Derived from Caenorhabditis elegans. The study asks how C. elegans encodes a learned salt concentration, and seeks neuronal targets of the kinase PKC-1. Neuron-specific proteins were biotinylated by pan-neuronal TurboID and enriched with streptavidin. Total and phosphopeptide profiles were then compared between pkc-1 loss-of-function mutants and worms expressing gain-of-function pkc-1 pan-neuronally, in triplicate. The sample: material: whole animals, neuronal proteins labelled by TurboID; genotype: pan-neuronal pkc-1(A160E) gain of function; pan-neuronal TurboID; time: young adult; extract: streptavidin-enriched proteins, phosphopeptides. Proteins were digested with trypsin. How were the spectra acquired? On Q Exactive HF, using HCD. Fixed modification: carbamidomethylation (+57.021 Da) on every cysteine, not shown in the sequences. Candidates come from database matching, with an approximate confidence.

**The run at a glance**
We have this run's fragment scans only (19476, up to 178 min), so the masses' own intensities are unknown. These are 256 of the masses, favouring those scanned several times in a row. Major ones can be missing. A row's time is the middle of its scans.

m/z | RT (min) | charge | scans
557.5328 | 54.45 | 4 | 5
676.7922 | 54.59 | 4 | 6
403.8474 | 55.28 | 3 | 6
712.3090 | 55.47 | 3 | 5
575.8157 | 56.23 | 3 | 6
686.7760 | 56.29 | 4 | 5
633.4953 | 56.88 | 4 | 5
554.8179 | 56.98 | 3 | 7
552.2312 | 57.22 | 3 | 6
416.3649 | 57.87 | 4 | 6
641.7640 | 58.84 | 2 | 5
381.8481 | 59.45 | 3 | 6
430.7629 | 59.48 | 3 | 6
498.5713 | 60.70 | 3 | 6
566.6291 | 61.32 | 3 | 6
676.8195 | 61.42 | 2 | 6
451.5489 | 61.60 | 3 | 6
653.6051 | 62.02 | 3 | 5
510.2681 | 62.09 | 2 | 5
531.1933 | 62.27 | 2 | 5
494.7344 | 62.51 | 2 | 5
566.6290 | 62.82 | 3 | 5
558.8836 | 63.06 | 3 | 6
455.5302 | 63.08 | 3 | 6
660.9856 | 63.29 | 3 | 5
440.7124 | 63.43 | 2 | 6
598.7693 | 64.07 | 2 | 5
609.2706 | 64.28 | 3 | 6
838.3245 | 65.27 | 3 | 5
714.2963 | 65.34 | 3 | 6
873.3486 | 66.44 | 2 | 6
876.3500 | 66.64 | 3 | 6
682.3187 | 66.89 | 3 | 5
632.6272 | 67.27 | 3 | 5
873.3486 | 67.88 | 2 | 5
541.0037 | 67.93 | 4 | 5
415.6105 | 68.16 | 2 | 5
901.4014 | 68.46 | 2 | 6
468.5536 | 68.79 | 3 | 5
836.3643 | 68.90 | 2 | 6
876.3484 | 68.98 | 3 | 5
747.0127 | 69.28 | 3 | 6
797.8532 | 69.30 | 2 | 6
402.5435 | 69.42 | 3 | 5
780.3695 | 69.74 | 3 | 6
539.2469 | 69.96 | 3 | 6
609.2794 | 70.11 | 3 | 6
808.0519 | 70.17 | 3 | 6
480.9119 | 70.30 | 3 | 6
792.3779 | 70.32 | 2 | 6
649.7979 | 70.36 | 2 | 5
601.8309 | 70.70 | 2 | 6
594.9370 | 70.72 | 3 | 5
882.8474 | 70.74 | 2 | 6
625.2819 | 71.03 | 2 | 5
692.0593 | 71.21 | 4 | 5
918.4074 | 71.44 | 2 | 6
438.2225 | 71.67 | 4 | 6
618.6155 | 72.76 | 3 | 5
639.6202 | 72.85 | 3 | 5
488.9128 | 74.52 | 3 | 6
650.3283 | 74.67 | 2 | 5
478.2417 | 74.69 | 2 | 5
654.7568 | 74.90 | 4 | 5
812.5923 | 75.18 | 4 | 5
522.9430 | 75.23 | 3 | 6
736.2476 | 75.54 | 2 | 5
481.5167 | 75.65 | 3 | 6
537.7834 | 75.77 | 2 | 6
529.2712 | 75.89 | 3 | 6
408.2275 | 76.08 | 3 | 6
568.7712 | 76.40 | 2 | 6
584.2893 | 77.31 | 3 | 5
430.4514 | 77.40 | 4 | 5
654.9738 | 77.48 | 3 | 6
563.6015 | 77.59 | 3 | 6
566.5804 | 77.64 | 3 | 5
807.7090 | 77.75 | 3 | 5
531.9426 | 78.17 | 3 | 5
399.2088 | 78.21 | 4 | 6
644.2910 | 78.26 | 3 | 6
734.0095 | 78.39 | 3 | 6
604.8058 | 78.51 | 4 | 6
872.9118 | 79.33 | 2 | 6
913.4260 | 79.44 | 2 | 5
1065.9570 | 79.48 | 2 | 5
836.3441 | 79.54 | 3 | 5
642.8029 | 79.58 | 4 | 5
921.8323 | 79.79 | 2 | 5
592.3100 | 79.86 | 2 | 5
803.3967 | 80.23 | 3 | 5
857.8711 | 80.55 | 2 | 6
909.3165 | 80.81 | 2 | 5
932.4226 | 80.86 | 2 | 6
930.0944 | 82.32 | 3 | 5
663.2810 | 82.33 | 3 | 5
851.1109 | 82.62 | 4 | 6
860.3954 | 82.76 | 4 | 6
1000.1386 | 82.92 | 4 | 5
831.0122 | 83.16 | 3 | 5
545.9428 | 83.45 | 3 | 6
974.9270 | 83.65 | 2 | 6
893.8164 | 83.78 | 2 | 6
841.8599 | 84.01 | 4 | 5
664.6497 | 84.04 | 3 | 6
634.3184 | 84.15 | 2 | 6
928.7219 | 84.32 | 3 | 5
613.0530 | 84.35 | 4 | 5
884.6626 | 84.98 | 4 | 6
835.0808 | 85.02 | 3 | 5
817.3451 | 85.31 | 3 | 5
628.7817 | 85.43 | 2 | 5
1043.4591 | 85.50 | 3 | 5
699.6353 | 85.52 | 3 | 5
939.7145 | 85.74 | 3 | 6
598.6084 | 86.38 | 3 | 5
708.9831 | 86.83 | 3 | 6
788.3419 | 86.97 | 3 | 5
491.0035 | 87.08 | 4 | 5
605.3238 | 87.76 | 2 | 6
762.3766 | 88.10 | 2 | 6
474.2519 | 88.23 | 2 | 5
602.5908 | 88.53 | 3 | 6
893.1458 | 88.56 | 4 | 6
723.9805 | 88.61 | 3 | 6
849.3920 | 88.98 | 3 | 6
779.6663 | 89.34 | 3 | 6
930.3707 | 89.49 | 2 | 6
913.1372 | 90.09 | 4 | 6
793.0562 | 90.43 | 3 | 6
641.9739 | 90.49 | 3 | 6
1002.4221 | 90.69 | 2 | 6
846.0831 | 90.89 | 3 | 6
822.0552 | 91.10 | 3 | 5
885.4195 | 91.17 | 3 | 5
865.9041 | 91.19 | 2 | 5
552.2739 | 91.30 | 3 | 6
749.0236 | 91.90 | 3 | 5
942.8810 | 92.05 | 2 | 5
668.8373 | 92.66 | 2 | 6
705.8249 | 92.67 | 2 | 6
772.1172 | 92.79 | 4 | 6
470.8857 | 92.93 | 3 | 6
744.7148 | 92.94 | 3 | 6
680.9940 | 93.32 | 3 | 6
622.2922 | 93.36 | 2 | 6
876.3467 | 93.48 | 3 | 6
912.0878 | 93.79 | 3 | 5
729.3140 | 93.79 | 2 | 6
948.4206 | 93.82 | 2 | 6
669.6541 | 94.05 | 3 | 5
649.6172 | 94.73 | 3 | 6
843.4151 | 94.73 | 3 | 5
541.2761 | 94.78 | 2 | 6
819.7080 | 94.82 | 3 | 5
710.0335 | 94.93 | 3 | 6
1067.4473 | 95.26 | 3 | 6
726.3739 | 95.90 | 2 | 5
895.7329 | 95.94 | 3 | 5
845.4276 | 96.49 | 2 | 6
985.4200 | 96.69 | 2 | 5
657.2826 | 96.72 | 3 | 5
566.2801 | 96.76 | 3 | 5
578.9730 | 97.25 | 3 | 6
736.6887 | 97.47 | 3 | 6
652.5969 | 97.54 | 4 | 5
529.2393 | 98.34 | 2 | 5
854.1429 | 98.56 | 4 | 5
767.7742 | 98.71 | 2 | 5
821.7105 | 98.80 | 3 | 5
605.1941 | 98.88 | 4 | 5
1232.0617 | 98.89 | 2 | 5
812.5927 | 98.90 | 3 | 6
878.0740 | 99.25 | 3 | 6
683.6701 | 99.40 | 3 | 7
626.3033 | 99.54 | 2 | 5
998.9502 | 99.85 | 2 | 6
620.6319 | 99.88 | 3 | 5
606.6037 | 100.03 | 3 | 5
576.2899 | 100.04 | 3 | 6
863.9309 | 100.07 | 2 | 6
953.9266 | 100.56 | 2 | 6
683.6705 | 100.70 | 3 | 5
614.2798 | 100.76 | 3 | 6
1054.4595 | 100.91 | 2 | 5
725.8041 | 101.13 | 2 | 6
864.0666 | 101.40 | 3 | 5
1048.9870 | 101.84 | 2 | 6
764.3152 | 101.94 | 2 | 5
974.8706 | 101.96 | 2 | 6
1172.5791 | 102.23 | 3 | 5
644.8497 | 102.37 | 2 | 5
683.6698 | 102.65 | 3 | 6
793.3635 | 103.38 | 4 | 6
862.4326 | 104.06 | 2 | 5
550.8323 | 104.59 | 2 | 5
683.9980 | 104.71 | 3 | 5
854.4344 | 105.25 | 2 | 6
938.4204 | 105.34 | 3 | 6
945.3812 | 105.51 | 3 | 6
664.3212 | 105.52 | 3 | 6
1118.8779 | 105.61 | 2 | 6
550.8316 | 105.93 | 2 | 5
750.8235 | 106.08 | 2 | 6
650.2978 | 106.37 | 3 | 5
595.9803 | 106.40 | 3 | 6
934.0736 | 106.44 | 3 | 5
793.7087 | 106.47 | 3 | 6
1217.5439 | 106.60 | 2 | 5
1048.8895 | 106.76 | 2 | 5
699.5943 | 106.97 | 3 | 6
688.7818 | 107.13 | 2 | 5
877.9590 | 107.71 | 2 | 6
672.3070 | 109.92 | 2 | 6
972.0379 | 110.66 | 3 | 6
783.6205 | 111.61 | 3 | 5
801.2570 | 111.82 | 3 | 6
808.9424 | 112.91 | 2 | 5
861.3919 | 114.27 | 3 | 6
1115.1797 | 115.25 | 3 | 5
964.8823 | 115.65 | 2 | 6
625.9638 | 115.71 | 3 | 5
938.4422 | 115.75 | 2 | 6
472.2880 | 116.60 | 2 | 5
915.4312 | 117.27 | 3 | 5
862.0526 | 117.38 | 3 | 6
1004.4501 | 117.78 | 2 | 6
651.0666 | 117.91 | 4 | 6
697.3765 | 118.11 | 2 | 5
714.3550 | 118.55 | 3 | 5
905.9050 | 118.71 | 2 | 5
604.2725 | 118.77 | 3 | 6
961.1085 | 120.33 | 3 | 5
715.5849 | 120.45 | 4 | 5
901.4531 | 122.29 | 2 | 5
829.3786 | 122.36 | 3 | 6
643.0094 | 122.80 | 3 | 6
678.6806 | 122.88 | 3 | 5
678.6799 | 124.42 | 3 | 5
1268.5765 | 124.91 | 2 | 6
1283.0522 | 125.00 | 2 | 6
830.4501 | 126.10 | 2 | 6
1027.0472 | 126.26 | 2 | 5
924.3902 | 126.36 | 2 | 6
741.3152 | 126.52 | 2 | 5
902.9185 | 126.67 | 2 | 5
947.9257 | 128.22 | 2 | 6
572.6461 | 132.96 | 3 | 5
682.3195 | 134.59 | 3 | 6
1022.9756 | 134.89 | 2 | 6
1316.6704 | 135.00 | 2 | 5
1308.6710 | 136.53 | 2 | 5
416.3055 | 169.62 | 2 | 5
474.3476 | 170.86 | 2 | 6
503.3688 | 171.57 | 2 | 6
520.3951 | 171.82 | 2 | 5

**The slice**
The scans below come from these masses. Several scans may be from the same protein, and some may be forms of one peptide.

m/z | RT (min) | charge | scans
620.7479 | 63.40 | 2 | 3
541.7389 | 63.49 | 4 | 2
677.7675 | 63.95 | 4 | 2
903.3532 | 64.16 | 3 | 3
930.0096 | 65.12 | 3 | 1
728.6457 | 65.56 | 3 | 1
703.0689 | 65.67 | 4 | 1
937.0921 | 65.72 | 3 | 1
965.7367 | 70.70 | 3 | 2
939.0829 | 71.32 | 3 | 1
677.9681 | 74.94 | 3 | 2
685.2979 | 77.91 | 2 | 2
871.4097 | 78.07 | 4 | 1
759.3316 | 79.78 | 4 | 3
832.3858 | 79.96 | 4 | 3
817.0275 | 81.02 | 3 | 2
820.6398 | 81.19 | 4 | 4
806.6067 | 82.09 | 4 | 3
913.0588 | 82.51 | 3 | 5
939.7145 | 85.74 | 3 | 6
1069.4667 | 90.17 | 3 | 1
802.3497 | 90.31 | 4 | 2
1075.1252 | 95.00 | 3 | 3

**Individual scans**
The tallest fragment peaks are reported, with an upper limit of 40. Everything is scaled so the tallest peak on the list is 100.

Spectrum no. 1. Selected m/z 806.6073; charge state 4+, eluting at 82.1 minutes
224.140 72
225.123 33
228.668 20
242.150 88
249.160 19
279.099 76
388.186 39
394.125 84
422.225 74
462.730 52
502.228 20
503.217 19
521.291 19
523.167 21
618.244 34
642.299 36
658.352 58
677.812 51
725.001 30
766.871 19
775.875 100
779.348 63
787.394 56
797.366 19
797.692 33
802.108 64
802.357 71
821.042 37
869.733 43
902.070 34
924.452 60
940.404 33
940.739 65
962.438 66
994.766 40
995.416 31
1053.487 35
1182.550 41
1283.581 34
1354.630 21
Top candidate: QLYDDEASEIRGES[+79.9663]PVATEEHEHVSSTK [leaning]; QLYDDEAS[+79.9663]EIRGESPVATEEHEHVSSTK [doubtful]
Positional isomers that this scan does not fully resolve.
Fragment assignments, taking the likeliest candidate:
b2-H2O: 224.140
b2-NH3: 225.123
b2: 242.150
int(YD): 279.099
b3-NH3: 388.186
int(YDD): 394.125
y4: 422.225
y8++: 462.730
b4-H2O: 502.228
b4-NH3: 503.217
y5: 521.291
int(YDDE): 523.167
b5-NH3: 618.244
y11++: 642.299
y6: 658.352
y12++: 677.812
y19+++: 725.001
y14-H2O++: 766.871
y14++: 775.875
y7: 787.394
parent-H2O++++: 802.108
parent-NH3++++: 802.357
y24+++: 902.070
y8: 924.452
y25+++: 940.404
y25+++ 13C: 940.739
y26+++: 994.766
y9: 1053.487
y10: 1182.550
y11: 1283.581
y12: 1354.630

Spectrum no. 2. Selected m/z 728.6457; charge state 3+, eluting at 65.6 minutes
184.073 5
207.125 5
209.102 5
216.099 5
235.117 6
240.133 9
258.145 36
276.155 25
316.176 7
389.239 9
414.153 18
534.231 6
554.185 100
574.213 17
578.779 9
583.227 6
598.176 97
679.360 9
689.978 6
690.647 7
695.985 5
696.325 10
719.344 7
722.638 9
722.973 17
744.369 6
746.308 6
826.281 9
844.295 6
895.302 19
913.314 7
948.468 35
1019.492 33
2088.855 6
Top candidate: EERS[+79.9663]FDSPHASEQSQIEK [leaning]; EERSFDS[+79.9663]PHASEQSQIEK [doubtful]
Positional isomers that this scan does not fully resolve.
Fragment assignments, taking the likeliest candidate:
int(PH-CO): 207.125
int(HA): 209.102
int(QS): 216.099
int(PH): 235.117
y2-H2O: 258.145
y2: 276.155
y3: 389.239
b9-H3PO4++: 534.231
b9-H2O++: 574.213
y10++: 578.779
b9++: 583.227
parent-H3PO4+++: 695.985
parent-H3PO4+++ 13C: 696.325
y13-H2O++: 719.344
parent-H2O+++: 722.638
parent-NH3+++: 722.973
b6-H3PO4: 746.308
b6-H2O: 826.281
b6: 844.295
b7-H2O: 913.314
y8: 948.468
y9: 1019.492

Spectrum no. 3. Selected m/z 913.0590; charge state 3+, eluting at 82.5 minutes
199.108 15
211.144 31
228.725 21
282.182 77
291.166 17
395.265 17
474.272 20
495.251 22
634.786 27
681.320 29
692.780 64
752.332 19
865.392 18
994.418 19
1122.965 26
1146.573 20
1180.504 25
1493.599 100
Top candidate: APLLTEQQHQPESGEES[+79.9663]DGEGFGSK [tentative]; APLLTEQQHQPES[+79.9663]GEESDGEGFGSK [doubtful]
Positional isomers that this scan does not fully resolve.
Fragment assignments, taking the likeliest candidate:
int(PL): 211.144
b3: 282.182
y3: 291.166
b4: 395.265
y5: 495.251
y7: 681.320
y10-H3PO4: 994.418
y21-H3PO4++: 1122.965
b10: 1146.573
y15-H3PO4: 1493.599

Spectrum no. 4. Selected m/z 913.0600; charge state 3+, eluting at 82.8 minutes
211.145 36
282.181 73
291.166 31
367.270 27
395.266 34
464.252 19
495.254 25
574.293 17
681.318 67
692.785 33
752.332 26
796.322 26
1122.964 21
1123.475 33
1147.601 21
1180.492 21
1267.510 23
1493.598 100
Top candidate: APLLTEQQHQPESGEES[+79.9663]DGEGFGSK [leaning]; APLLTEQQHQPES[+79.9663]GEESDGEGFGSK [doubtful]
Positional isomers that this scan does not fully resolve.
Fragment assignments, taking the likeliest candidate:
int(PL): 211.145
b3: 282.181
y3: 291.166
a4: 367.270
b4: 395.266
y5: 495.254
y7: 681.318
y21-H3PO4++: 1122.964
y21-H3PO4++ 13C: 1123.475
y13-H3PO4: 1267.510
y15-H3PO4: 1493.598

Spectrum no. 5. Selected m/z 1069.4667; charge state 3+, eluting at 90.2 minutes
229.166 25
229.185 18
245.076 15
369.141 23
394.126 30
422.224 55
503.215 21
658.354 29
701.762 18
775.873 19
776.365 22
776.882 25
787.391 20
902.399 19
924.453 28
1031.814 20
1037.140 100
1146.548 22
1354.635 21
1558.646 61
Top candidate: [-17.0265]-QLYDDEASEIRGES[+79.9663]PVATEEHEHVSSTK [leaning]; [-17.0265]-QLYDDEAS[+79.9663]EIRGESPVATEEHEHVSSTK [doubtful]
Positional isomers that this scan does not fully resolve.
Fragment assignments, taking the likeliest candidate:
int(DE): 245.076
int(YDD): 394.126
y4: 422.224
b4: 503.215
y6: 658.354
y14++: 775.873
y7: 787.391
y8: 924.453
y12: 1354.635
b14-H3PO4: 1558.646

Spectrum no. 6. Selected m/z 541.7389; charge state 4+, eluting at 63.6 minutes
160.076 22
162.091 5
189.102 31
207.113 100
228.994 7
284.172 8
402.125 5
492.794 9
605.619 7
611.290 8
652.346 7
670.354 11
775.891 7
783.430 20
Top candidate: SFDS[+79.9663]PHASEQSQIEKEHK [tentative]; S[+79.9663]FDSPHASEQSQIEKEHK [doubtful]; SFDSPHAS[+79.9663]EQSQIEKEHK [doubtful]; SFDSPHASEQS[+79.9663]QIEKEHK [doubtful]
Positional isomers that this scan does not fully resolve.
Fragment assignments, taking the likeliest candidate:
y3++: 207.113
y2: 284.172
y15+++: 605.619
y5-H2O: 652.346
y5: 670.354
y13++: 775.891
y6: 783.430

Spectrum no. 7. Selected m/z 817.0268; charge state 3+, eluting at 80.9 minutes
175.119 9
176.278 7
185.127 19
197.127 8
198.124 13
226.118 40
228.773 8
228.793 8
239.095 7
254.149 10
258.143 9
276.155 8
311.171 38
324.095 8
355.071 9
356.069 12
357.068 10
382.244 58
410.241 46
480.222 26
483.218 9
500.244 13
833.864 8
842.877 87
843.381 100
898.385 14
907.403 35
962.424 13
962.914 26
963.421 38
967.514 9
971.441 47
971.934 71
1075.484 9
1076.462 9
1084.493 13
Top candidate: ALS[+79.9663]GVQEPEDRPENFAESHEK [fairly confident]
Fragment assignments:
b2: 185.127
b3-H3PO4: 254.149
y2-H2O: 258.143
y2: 276.155
b4-H3PO4: 311.171
int(S[+79.9663]GV): 324.095
b5-H3PO4: 410.241
y4-NH3: 483.218
y4: 500.244
y14-H2O++: 833.864
y14++: 842.877
y14++ 13C: 843.381
y15-H2O++: 898.385
y15++: 907.403
y16-H2O++: 962.424
y16-NH3++: 962.914
y16-NH3++ 13C: 963.421
y16++: 971.441

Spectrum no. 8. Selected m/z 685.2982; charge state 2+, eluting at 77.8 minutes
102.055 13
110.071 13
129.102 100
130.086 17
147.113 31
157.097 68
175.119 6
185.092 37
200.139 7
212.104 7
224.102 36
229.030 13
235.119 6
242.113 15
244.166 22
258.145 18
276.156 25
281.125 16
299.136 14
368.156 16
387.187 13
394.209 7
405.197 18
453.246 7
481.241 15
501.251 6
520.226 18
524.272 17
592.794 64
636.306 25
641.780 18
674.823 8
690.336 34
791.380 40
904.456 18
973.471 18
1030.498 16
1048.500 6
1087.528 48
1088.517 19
Top candidate: SPGGS[+79.9663]ITGLDEEK [confident]
Fragment assignments:
imm. E: 102.055
y1-H2O: 129.102
y1-NH3: 130.086
y1: 147.113
a2: 157.097
b2: 185.092
int(PGG): 212.104
b3-H2O: 224.102
b3: 242.113
y2-H2O: 258.145
y2: 276.156
b4-H2O: 281.125
b4: 299.136
b5-H3PO4: 368.156
y3-H2O: 387.187
y3: 405.197
b6-H3PO4: 481.241
y4: 520.226
y12-H3PO4++: 592.794
parent-H3PO4++: 636.306
y12++: 641.780
y6: 690.336
y7: 791.380
y8: 904.456
y10-H3PO4: 1030.498
y11-H3PO4: 1087.528

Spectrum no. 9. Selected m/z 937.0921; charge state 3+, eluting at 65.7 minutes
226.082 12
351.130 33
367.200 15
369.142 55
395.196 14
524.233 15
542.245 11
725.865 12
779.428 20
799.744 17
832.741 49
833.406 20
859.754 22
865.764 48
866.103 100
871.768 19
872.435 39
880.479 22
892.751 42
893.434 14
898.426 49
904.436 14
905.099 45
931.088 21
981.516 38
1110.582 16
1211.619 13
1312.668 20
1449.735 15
Top candidate: ESPVES[+79.9663]EKS[+79.9663]VKHTTETTTTTTVTR [doubtful]; ES[+79.9663]PVESEKS[+79.9663]VKHTTETTTTTTVTR [doubtful]; ES[+79.9663]PVES[+79.9663]EKSVKHTTETTTTTTVTR [doubtful]
Positional isomers that this scan does not fully resolve.
Fragment assignments, taking the likeliest candidate:
b4-H2O: 395.196
b5-H2O: 524.233
b5: 542.245
y7: 779.428
y8: 880.479
parent-H3PO4+++: 904.436
parent-H2O+++: 931.088
y9: 981.516
y10: 1110.582
y11: 1211.619
y12: 1312.668
y13: 1449.735

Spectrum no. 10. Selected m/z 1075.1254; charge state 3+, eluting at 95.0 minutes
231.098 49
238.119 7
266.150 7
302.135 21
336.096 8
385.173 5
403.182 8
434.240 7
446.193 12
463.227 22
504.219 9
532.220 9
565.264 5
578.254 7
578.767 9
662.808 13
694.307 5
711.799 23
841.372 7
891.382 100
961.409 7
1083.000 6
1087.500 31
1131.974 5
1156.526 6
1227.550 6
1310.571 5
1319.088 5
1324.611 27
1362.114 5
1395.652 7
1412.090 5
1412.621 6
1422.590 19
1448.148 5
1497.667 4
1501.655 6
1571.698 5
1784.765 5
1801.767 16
Top candidate: TEATSDENLFESDKYAPAS[+79.9663]PVPSEDSSNR [fairly confident]
Fragment assignments:
b2: 231.098
b3: 302.135
int(PAS[+79.9663]): 336.096
b4-H2O: 385.173
b4: 403.182
y8++: 446.193
y4: 463.227
int(PAS[+79.9663]PV): 532.220
y5: 578.254
y11-H3PO4++: 578.767
y13-H3PO4++: 662.808
y13++: 711.799
y8: 891.382
b9: 961.409
y20-H3PO4++: 1083.000
y10: 1087.500
y20++: 1131.974
y11-H3PO4: 1156.526
y12-H3PO4: 1227.550
y13-H3PO4: 1324.611
y25-H3PO4++: 1362.114
y14-H3PO4: 1395.652
y26-H3PO4++: 1412.621
y13: 1422.590
y27-H3PO4++: 1448.148
b16: 1801.767

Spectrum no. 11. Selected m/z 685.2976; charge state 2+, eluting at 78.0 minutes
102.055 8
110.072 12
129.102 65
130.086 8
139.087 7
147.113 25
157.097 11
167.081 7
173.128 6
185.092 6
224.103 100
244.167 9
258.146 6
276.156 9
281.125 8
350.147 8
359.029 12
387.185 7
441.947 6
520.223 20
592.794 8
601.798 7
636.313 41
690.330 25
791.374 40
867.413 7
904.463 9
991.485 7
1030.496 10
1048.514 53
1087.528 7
Same precursor as scan 8 and at about the same time. A modification may sit on another residue here, which would move the fragments between the two sites. Recurring here: that scan's y1, y2, y4, y6, y7 and y8.
Top candidate: S[+79.9663]PGGSITGLDEEK [confident]
Fragment assignments:
imm. E: 102.055
y1-H2O: 129.102
y1-NH3: 130.086
y1: 147.113
b2-H3PO4: 167.081
b3-H3PO4: 224.103
y2-H2O: 258.146
y2: 276.156
b4-H3PO4: 281.125
y3-H2O: 387.185
y4: 520.223
y12-H2O++: 592.794
y12++: 601.798
parent-H3PO4++: 636.313
y6: 690.330
y7: 791.374
b10-H3PO4: 867.413
y8: 904.463
y9: 991.485
y10-H2O: 1030.496
y10: 1048.514
y11-H2O: 1087.528

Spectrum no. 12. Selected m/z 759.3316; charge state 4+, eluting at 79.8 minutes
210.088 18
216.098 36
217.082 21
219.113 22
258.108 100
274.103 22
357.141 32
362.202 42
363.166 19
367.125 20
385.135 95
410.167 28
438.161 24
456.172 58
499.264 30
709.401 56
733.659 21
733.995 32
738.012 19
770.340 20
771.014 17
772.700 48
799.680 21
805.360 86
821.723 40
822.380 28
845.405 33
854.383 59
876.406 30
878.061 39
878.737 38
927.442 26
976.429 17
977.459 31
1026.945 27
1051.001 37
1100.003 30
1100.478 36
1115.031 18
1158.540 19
Top candidate: ESGEAFSQFTSEKEQDRSDS[+79.9663]PIHSQK [leaning]; ESGEAFSQFTS[+79.9663]EKEQDRSDSPIHSQK [doubtful]; ESGEAFSQFT[+79.9663]SEKEQDRSDSPIHSQK [doubtful]
Positional isomers that this scan does not fully resolve.
Fragment assignments, taking the likeliest candidate:
int(SQ): 216.098
b2: 217.082
int(AF): 219.113
int(EQ): 258.108
b3: 274.103
y3: 362.202
int(FSQ): 363.166
b4-H2O: 385.135
b5-H2O: 456.172
y4: 499.264
y6: 709.401
y18+++: 733.659
y18+++ 13C: 733.995
b14-H2O++: 770.340
y20+++: 805.360
y21+++: 854.383
y7: 876.406
y22+++: 878.061
y17-H3PO4++: 977.459
y18-H3PO4++: 1051.001
y18++: 1100.003
y19-H3PO4++: 1115.031
y20-H3PO4++: 1158.540

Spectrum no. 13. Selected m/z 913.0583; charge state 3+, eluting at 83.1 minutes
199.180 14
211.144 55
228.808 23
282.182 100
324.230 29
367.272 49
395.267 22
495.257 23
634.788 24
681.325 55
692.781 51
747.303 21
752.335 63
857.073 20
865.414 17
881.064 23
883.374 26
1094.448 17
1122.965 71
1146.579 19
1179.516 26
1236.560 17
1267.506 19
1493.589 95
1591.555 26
Top candidate: APLLTEQQHQPES[+79.9663]GEESDGEGFGSK [leaning]; APLLTEQQHQPESGEES[+79.9663]DGEGFGSK [doubtful]
Positional isomers that this scan does not fully resolve.
Fragment assignments, taking the likeliest candidate:
int(PL): 211.144
b3: 282.182
int(PLL): 324.230
a4: 367.272
b4: 395.267
y5: 495.257
y7: 681.325
y15-H3PO4++: 747.303
y9: 883.374
y21-H3PO4++: 1122.965
b10: 1146.579
y22-H3PO4++: 1179.516
y13-H3PO4: 1267.506
y15-H3PO4: 1493.589
y15: 1591.555

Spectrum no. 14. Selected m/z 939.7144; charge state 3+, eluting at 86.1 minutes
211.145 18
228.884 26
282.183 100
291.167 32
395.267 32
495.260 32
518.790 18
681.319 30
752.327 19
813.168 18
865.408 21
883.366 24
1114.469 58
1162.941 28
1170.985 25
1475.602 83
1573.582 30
Top candidate: APLLTEQQHQPES[+79.9663]GEES[+79.9663]DGEGFGSK [fairly confident]
Fragment assignments:
int(PL): 211.145
b3: 282.183
y3: 291.167
b4: 395.267
y5: 495.260
y7: 681.319
y21-H3PO4++: 1162.941
y15-H3PO4: 1573.582

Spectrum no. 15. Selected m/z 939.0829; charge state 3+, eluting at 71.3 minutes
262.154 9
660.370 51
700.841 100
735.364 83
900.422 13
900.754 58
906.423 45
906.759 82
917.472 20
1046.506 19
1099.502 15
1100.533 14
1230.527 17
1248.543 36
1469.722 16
Top candidate: EFDKNDSESPVPS[+79.9663]EKEQEPTTVSR [fairly confident]
Fragment assignments:
y2: 262.154
y6: 660.370
y13-H3PO4++: 735.364
parent-H3PO4+++: 906.423
parent-H3PO4+++ 13C: 906.759
y8: 917.472
y9: 1046.506
b11-H2O: 1230.527
b11: 1248.543
y13-H3PO4: 1469.722

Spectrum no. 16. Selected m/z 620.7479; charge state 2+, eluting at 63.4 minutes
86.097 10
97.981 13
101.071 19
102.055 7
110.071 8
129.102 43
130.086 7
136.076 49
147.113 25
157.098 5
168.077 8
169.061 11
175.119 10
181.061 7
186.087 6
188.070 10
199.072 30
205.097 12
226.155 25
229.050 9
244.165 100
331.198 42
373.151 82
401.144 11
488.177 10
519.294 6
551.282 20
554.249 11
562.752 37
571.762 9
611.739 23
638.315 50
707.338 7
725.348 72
Top candidate: QGS[+79.9663]YSSGYSPK [fairly confident]
Fragment assignments:
a1: 101.071
y1-H2O: 129.102
y1-NH3: 130.086
imm. Y: 136.076
y1: 147.113
b2-H2O: 168.077
b2-NH3: 169.061
b2: 186.087
y2-H2O: 226.155
y2: 244.165
y3: 331.198
y5: 551.282
parent-H3PO4++: 571.762
parent-H2O++: 611.739
y6: 638.315
y7-H2O: 707.338
y7: 725.348

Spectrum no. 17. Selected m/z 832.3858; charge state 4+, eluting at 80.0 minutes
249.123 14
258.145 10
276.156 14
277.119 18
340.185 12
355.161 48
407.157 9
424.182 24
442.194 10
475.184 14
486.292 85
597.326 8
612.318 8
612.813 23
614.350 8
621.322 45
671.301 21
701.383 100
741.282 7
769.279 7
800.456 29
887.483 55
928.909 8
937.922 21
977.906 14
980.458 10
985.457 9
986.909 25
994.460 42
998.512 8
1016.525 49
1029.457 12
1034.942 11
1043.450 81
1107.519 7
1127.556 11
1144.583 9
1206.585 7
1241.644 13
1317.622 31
Top candidate: FEES[+79.9663]PVPSEKHHDQSSALPQESVSQPIEK [fairly confident]
Fragment assignments:
a2: 249.123
y2-H2O: 258.145
y2: 276.156
b2: 277.119
int(PIE): 340.185
int(PQE): 355.161
int(PQES): 442.194
b4-H3PO4: 475.184
y4: 486.292
y5-NH3: 597.326
y11-H2O++: 612.318
y11-NH3++: 612.813
y5: 614.350
y11++: 621.322
b6-H3PO4: 671.301
y6: 701.383
a6: 741.282
b6: 769.279
y7: 800.456
y8: 887.483
b17-H3PO4++: 937.922
b17-H2O++: 977.906
b17++: 986.909
b18-H3PO4++: 994.460
y9-H2O: 998.512
y9: 1016.525
b18-NH3++: 1034.942
b18++: 1043.450
y10-NH3: 1127.556
y10: 1144.583
y11: 1241.644

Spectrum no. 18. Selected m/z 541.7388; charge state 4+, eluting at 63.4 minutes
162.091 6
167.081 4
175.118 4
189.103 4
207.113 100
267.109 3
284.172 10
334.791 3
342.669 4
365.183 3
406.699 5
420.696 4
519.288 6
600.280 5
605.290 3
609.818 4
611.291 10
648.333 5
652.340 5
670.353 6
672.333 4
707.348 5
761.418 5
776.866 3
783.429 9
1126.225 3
Top candidate: SFDS[+79.9663]PHASEQSQIEKEHK [leaning]; S[+79.9663]FDSPHASEQSQIEKEHK [doubtful]
Positional isomers that this scan does not fully resolve.
Fragment assignments, taking the likeliest candidate:
y3++: 207.113
int(EH): 267.109
y2: 284.172
y5-H2O: 652.340
y5: 670.353
y12++: 707.348
y6: 783.429

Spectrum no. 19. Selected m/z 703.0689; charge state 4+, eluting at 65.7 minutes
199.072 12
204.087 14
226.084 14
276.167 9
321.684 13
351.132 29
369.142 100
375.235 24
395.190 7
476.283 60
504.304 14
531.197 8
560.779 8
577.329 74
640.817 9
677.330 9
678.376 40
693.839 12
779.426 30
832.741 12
Top candidate: ES[+79.9663]PVESEKS[+79.9663]VKHTTETTTTTTVTR [doubtful]; ES[+79.9663]PVES[+79.9663]EKSVKHTTETTTTTTVTR [doubtful]; ES[+79.9663]PVESEKSVKHTTET[+79.9663]TTTTTVTR [doubtful]; ES[+79.9663]PVESEKSVKHTT[+79.9663]ETTTTTTVTR [doubtful]
Positional isomers that this scan does not fully resolve.
Fragment assignments, taking the likeliest candidate:
b2-H3PO4: 199.072
y2: 276.167
y3: 375.235
b4-H3PO4: 395.190
y4: 476.283
y5: 577.329
y6: 678.376
y7: 779.426

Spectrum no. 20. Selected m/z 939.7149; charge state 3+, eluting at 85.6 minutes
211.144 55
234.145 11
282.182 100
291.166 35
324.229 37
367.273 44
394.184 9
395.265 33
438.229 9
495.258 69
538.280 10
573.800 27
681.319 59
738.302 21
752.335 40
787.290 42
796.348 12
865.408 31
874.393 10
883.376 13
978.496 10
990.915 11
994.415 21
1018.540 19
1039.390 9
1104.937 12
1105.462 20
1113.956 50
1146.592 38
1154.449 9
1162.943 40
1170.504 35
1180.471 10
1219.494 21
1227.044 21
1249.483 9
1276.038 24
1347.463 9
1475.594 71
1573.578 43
The same precursor as scan 14. The peaks in common include that scan's b3, b4, y3, y5 and y7.
Top candidate: APLLTEQQHQPES[+79.9663]GEES[+79.9663]DGEGFGSK [confident]
Fragment assignments:
int(PL): 211.144
y2: 234.145
b3: 282.182
y3: 291.166
int(PLL): 324.229
a4: 367.273
int(QQH): 394.184
b4: 395.265
y4: 438.229
y5: 495.258
b10++: 573.800
y7: 681.319
y15-H3PO4++: 787.290
y8: 796.348
y10-H3PO4: 994.415
b9: 1018.540
b10: 1146.592
y21-H3PO4++: 1162.943
y12-H3PO4: 1180.471
y22-H3PO4++: 1219.494
y23-H3PO4++: 1276.038
y13-H3PO4: 1347.463
y15-H3PO4: 1573.578

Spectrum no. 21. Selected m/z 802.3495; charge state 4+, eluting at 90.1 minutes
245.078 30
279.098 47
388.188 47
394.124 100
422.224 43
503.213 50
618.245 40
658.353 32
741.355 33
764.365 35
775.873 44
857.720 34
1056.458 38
Top candidate: [-17.0265]-QLYDDEASEIRGES[+79.9663]PVATEEHEHVSSTK [tentative]; [-17.0265]-QLYDDEAS[+79.9663]EIRGESPVATEEHEHVSSTK [doubtful]
Positional isomers that this scan does not fully resolve.
Fragment assignments, taking the likeliest candidate:
int(DE): 245.078
int(YD): 279.098
b3: 388.188
int(YDD): 394.124
y4: 422.224
b4: 503.213
b5: 618.245
y6: 658.353
y14++: 775.873

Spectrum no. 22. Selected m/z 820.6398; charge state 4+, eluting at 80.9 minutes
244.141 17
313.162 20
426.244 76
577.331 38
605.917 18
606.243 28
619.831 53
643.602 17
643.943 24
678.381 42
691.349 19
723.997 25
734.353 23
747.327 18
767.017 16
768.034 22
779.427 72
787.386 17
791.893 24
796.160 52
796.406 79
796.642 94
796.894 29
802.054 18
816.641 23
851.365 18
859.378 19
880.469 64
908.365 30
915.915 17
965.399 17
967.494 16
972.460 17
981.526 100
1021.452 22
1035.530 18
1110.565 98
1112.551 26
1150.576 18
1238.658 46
Top candidate: RSS[+79.9663]IPTEETEHEDSHLIKETTTTTTVTR [leaning]; RS[+79.9663]SIPTEETEHEDSHLIKETTTTTTVTR [doubtful]
Positional isomers that this scan does not fully resolve.
Fragment assignments, taking the likeliest candidate:
b2: 244.141
b3-H3PO4: 313.162
b4-H3PO4: 426.244
y5: 577.331
b15+++: 605.917
y11++: 619.831
b16+++: 643.602
y6: 678.381
b18+++: 723.997
b13-H3PO4++: 747.327
b19+++: 767.017
y7: 779.427
parent-H3PO4++++: 796.160
parent-H3PO4++++ 13C: 796.406
b7: 851.365
b15-H3PO4++: 859.378
y8: 880.469
b15++: 908.365
b16-H3PO4++: 915.915
b17-H3PO4++: 972.460
y9: 981.526
b17++: 1021.452
y18++: 1035.530
y10: 1110.565
y20++: 1150.576
y11: 1238.658

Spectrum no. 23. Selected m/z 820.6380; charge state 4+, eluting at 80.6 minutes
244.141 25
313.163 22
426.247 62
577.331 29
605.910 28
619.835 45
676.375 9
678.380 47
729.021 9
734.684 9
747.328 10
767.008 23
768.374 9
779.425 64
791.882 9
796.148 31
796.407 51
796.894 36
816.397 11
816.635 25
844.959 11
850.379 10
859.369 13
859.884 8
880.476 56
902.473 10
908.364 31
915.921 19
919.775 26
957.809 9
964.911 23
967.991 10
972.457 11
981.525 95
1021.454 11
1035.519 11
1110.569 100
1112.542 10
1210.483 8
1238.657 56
Top candidate: RSS[+79.9663]IPTEETEHEDSHLIKETTTTTTVTR [leaning]; RS[+79.9663]SIPTEETEHEDSHLIKETTTTTTVTR [doubtful]
Positional isomers that this scan does not fully resolve.
Fragment assignments, taking the likeliest candidate:
b2: 244.141
b3-H3PO4: 313.163
b4-H3PO4: 426.247
y5: 577.331
b15+++: 605.910
y11++: 619.835
y12++: 676.375
y6: 678.380
b13-H3PO4++: 747.328
b19+++: 767.008
y7: 779.425
parent-H3PO4++++: 796.148
parent-NH3++++: 816.397
y15++: 844.959
b15-H3PO4++: 859.369
y8: 880.476
y16++: 902.473
b15++: 908.364
b16-H3PO4++: 915.921
b16++: 964.911
b17-H3PO4++: 972.457
y9: 981.525
b17++: 1021.454
y18++: 1035.519
y10: 1110.569
b10-H3PO4: 1112.542
b10: 1210.483
y11: 1238.657

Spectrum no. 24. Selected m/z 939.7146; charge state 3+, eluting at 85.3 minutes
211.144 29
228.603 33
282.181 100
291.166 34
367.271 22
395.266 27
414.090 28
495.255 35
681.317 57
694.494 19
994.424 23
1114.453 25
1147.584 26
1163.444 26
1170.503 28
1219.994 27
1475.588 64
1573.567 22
Same precursor as scan 14. Recurring here: that scan's b3, b4, y3, y5 and y7.
Top candidate: APLLTEQQHQPES[+79.9663]GEES[+79.9663]DGEGFGSK [fairly confident]
Fragment assignments:
int(PL): 211.144
b3: 282.181
y3: 291.166
a4: 367.271
b4: 395.266
y5: 495.255
y7: 681.317
y15-H3PO4: 1573.567

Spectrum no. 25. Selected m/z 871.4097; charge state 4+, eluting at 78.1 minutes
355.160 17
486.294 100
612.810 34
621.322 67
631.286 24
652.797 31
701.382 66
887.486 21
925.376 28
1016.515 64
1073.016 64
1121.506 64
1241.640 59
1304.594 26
Compared with scan 17, the neutral mass is about 156.10 Da heavier. The peaks in common include that scan's y4, y6, y8, y9, y11 and y11++. Moved by the same mass, divided by the ion's charge: scan 17's b6 to 925.376 (b7 here), b18++ to 1121.506 (b19++ here).
Top candidate: RFEES[+79.9663]PVPSEKHHDQSSALPQESVSQPIEK [tentative]
Fragment assignments:
int(PQE): 355.160
y4: 486.294
y11-NH3++: 612.810
y11++: 621.322
b5-H3PO4: 631.286
y6: 701.382
y8: 887.486
b7: 925.376
y9: 1016.515
b19++: 1121.506
y11: 1241.640

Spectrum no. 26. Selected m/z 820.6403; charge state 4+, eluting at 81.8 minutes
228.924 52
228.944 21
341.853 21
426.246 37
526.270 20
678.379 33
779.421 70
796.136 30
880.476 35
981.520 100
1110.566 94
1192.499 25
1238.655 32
Top candidate: RS[+79.9663]SIPTEETEHEDSHLIKETTTTTTVTR [tentative]; RSS[+79.9663]IPTEETEHEDSHLIKETTTTTTVTR [tentative]
Positional isomers that this scan does not fully resolve.
Fragment assignments, taking the likeliest candidate:
b4-H3PO4: 426.246
y6: 678.379
y7: 779.421
parent-H3PO4++++: 796.136
y8: 880.476
y9: 981.520
y10: 1110.566
b10-H2O: 1192.499
y11: 1238.655

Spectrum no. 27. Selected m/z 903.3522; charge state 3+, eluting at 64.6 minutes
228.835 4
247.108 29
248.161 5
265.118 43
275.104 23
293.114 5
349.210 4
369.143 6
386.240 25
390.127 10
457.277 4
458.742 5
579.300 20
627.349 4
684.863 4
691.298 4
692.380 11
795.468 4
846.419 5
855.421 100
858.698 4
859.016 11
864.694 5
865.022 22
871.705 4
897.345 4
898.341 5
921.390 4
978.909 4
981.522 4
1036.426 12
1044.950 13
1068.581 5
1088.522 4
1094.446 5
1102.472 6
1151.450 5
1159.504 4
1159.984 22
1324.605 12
Top candidate: EYDDNDDETRS[+79.9663]EAGDSHITETTK [tentative]; EYDDNDDET[+79.9663]RSEAGDSHITETTK [doubtful]
Positional isomers that this scan does not fully resolve.
Fragment assignments, taking the likeliest candidate:
y2: 248.161
a2: 265.118
b2-H2O: 275.104
b2: 293.114
y3: 349.210
b3-H2O: 390.127
y8++: 458.742
y5: 579.300
y6: 692.380
parent-H2O+++: 897.345
y16++: 921.390
y17++: 978.909
y18++: 1036.426
y10: 1088.522
y21-H3PO4++: 1159.504

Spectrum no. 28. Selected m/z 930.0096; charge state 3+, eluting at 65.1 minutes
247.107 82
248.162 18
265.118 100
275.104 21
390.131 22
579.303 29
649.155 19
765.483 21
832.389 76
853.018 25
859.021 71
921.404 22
Top candidate: EYDDNDDETRS[+79.9663]EAGDS[+79.9663]HITETTK [doubtful]; EYDDNDDET[+79.9663]RSEAGDS[+79.9663]HITETTK [doubtful]; EYDDNDDET[+79.9663]RS[+79.9663]EAGDSHITETTK [doubtful]
Positional isomers that this scan does not fully resolve.
Fragment assignments, taking the likeliest candidate:
y2: 248.162
a2: 265.118
b2-H2O: 275.104
b3-H2O: 390.131
y5: 579.303

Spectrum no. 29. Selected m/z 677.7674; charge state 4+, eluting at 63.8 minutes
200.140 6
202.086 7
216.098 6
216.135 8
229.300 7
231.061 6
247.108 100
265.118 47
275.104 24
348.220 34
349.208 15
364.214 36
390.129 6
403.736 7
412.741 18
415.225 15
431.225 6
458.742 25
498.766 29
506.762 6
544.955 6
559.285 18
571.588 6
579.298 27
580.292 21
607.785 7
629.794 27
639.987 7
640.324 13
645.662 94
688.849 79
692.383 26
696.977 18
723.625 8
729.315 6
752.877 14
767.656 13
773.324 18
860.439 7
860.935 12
Top candidate: EYDDNDDETRS[+79.9663]EAGDSHITETTK [tentative]; EYDDNDDET[+79.9663]RSEAGDSHITETTK [doubtful]
Positional isomers that this scan does not fully resolve.
Fragment assignments, taking the likeliest candidate:
a2: 265.118
b2-H2O: 275.104
y3: 349.208
b3-H2O: 390.129
y7++: 415.225
y8++: 458.742
y15+++: 571.588
y5: 579.298
y6: 692.383

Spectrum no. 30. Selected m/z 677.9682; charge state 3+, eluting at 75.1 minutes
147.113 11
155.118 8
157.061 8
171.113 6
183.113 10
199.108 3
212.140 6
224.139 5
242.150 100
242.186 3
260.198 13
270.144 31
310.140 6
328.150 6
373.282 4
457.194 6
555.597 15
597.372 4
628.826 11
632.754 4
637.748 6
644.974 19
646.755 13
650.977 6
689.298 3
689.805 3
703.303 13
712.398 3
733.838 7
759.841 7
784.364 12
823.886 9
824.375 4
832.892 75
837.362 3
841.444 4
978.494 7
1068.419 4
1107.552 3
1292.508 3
Top candidate: S[+79.9663]SIPTEETEHEDSHLIK [tentative]; SS[+79.9663]IPTEETEHEDSHLIK [tentative]
Positional isomers that this scan does not fully resolve.
Fragment assignments, taking the likeliest candidate:
y1: 147.113
b2-H3PO4: 157.061
int(PT-CO): 171.113
int(PT): 199.108
y2-H2O: 242.186
y2: 260.198
b3-H3PO4: 270.144
int(PTE-H2O): 310.140
int(PTE): 328.150
y3: 373.282
int(PTEE): 457.194
y14+++: 555.597
y5: 597.372
y6: 712.398
y12++: 733.838
y13++: 784.364
y14-H2O++: 823.886
y14-NH3++: 824.375
y14++: 832.892
y7: 841.444
y8: 978.494
y9: 1107.552

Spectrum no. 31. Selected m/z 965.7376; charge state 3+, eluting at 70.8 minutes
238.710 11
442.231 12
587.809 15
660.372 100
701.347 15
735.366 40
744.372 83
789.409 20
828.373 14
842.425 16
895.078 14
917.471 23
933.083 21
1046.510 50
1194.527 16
Compared with scan 15, this peptide measures about 79.96 Da heavier. Shared peaks include scan 15's y6, y8 and y9.
Top candidate: EFDKNDS[+79.9663]ES[+79.9663]PVPSEKEQEPTTVSR [leaning]; EFDKNDSES[+79.9663]PVPS[+79.9663]EKEQEPTTVSR [doubtful]
Positional isomers that this scan does not fully resolve.
Fragment assignments, taking the likeliest candidate:
int(PSEK): 442.231
y10++: 587.809
y6: 660.372
y13-H2O++: 735.366
y13++: 744.372
y7: 789.409
y15++: 842.425
y8: 917.471
parent-H3PO4+++: 933.083
y9: 1046.510

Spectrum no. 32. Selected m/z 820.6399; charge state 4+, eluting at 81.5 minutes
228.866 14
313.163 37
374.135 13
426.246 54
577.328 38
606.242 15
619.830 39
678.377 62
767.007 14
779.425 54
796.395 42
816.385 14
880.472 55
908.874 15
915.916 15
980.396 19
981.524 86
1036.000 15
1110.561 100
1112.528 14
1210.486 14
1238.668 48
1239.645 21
Top candidate: RS[+79.9663]SIPTEETEHEDSHLIKETTTTTTVTR [tentative]; RSS[+79.9663]IPTEETEHEDSHLIKETTTTTTVTR [tentative]
Positional isomers that this scan does not fully resolve.
Fragment assignments, taking the likeliest candidate:
b3-H3PO4: 313.163
b4-H3PO4: 426.246
y5: 577.328
y11++: 619.830
y6: 678.377
b19+++: 767.007
y7: 779.425
parent-NH3++++: 816.385
y8: 880.472
b16-H3PO4++: 915.916
b8: 980.396
y9: 981.524
y10: 1110.561
b10-H3PO4: 1112.528
b10: 1210.486
y11: 1238.668

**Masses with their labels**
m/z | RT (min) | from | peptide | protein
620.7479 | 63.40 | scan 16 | QGS[+79.9663]YSSGYSPK | unc-44
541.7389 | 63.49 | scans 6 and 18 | SFDS[+79.9663]PHASEQSQIEKEHK (uncertain) | unc-44, if the peptide is right
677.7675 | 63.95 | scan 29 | EYDDNDDETRS[+79.9663]EAGDSHITETTK (only a guess) | unc-44, if the peptide is right
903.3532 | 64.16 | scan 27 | EYDDNDDETRS[+79.9663]EAGDSHITETTK (site uncertain) | unc-44
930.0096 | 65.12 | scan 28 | EYDDNDDETRS[+79.9663]EAGDS[+79.9663]HITETTK (only a guess) | unc-44, if the peptide is right
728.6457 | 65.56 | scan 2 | EERS[+79.9663]FDSPHASEQSQIEK (site uncertain) | unc-44
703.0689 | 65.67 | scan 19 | ES[+79.9663]PVESEKS[+79.9663]VKHTTETTTTTTVTR (only a guess) | unc-44, if the peptide is right
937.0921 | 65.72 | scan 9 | ESPVES[+79.9663]EKS[+79.9663]VKHTTETTTTTTVTR (site uncertain) | unc-44
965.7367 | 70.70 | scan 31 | EFDKNDS[+79.9663]ES[+79.9663]PVPSEKEQEPTTVSR (site uncertain) | unc-44
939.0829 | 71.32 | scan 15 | EFDKNDSESPVPS[+79.9663]EKEQEPTTVSR | unc-44
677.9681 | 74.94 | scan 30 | S[+79.9663]SIPTEETEHEDSHLIK (site uncertain) | unc-44
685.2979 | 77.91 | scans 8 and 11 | SPGGS[+79.9663]ITGLDEEK | unc-44
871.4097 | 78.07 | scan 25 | RFEES[+79.9663]PVPSEKHHDQSSALPQESVSQPIEK (uncertain) | unc-44, if the peptide is right
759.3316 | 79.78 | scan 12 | ESGEAFSQFTSEKEQDRSDS[+79.9663]PIHSQK (site uncertain) | unc-44
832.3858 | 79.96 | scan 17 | FEES[+79.9663]PVPSEKHHDQSSALPQESVSQPIEK | unc-44
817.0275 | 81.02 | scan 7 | ALS[+79.9663]GVQEPEDRPENFAESHEK | unc-44
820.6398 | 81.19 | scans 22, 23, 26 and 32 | RSS[+79.9663]IPTEETEHEDSHLIKETTTTTTVTR (site uncertain) | unc-44
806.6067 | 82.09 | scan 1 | QLYDDEASEIRGES[+79.9663]PVATEEHEHVSSTK (site uncertain) | unc-44
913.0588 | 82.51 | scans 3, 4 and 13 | APLLTEQQHQPES[+79.9663]GEESDGEGFGSK (site uncertain) | unc-44
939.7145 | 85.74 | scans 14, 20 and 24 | APLLTEQQHQPES[+79.9663]GEES[+79.9663]DGEGFGSK | unc-44
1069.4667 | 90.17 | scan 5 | [-17.0265]-QLYDDEASEIRGES[+79.9663]PVATEEHEHVSSTK (site uncertain) | unc-44
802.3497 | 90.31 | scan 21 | [-17.0265]-QLYDDEASEIRGES[+79.9663]PVATEEHEHVSSTK (only a guess) | unc-44, if the peptide is right
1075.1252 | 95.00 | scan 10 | TEATSDENLFESDKYAPAS[+79.9663]PVPSEDSSNR | unc-44

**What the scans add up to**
- Scans 1, 2, 3, 4, 5, 6, 7, 8, 9, 10, 11, 12, 13, 14, 15, 16, 17, 20, 22, 23, 24, 26, 27, 30, 31 and 32: 15 peptides of AO13 ankyrin (unc-44, Q17343). These scans cover residues 3391-3414, 3473-3495, 3602-3653, 3697-3724, 3796-3820, 3872-3892, 3894-3922, 3953-3978 and 4009-4082 of its 6994 residues. Scans 18, 19, 21, 25, 28 and 29 may belong here too.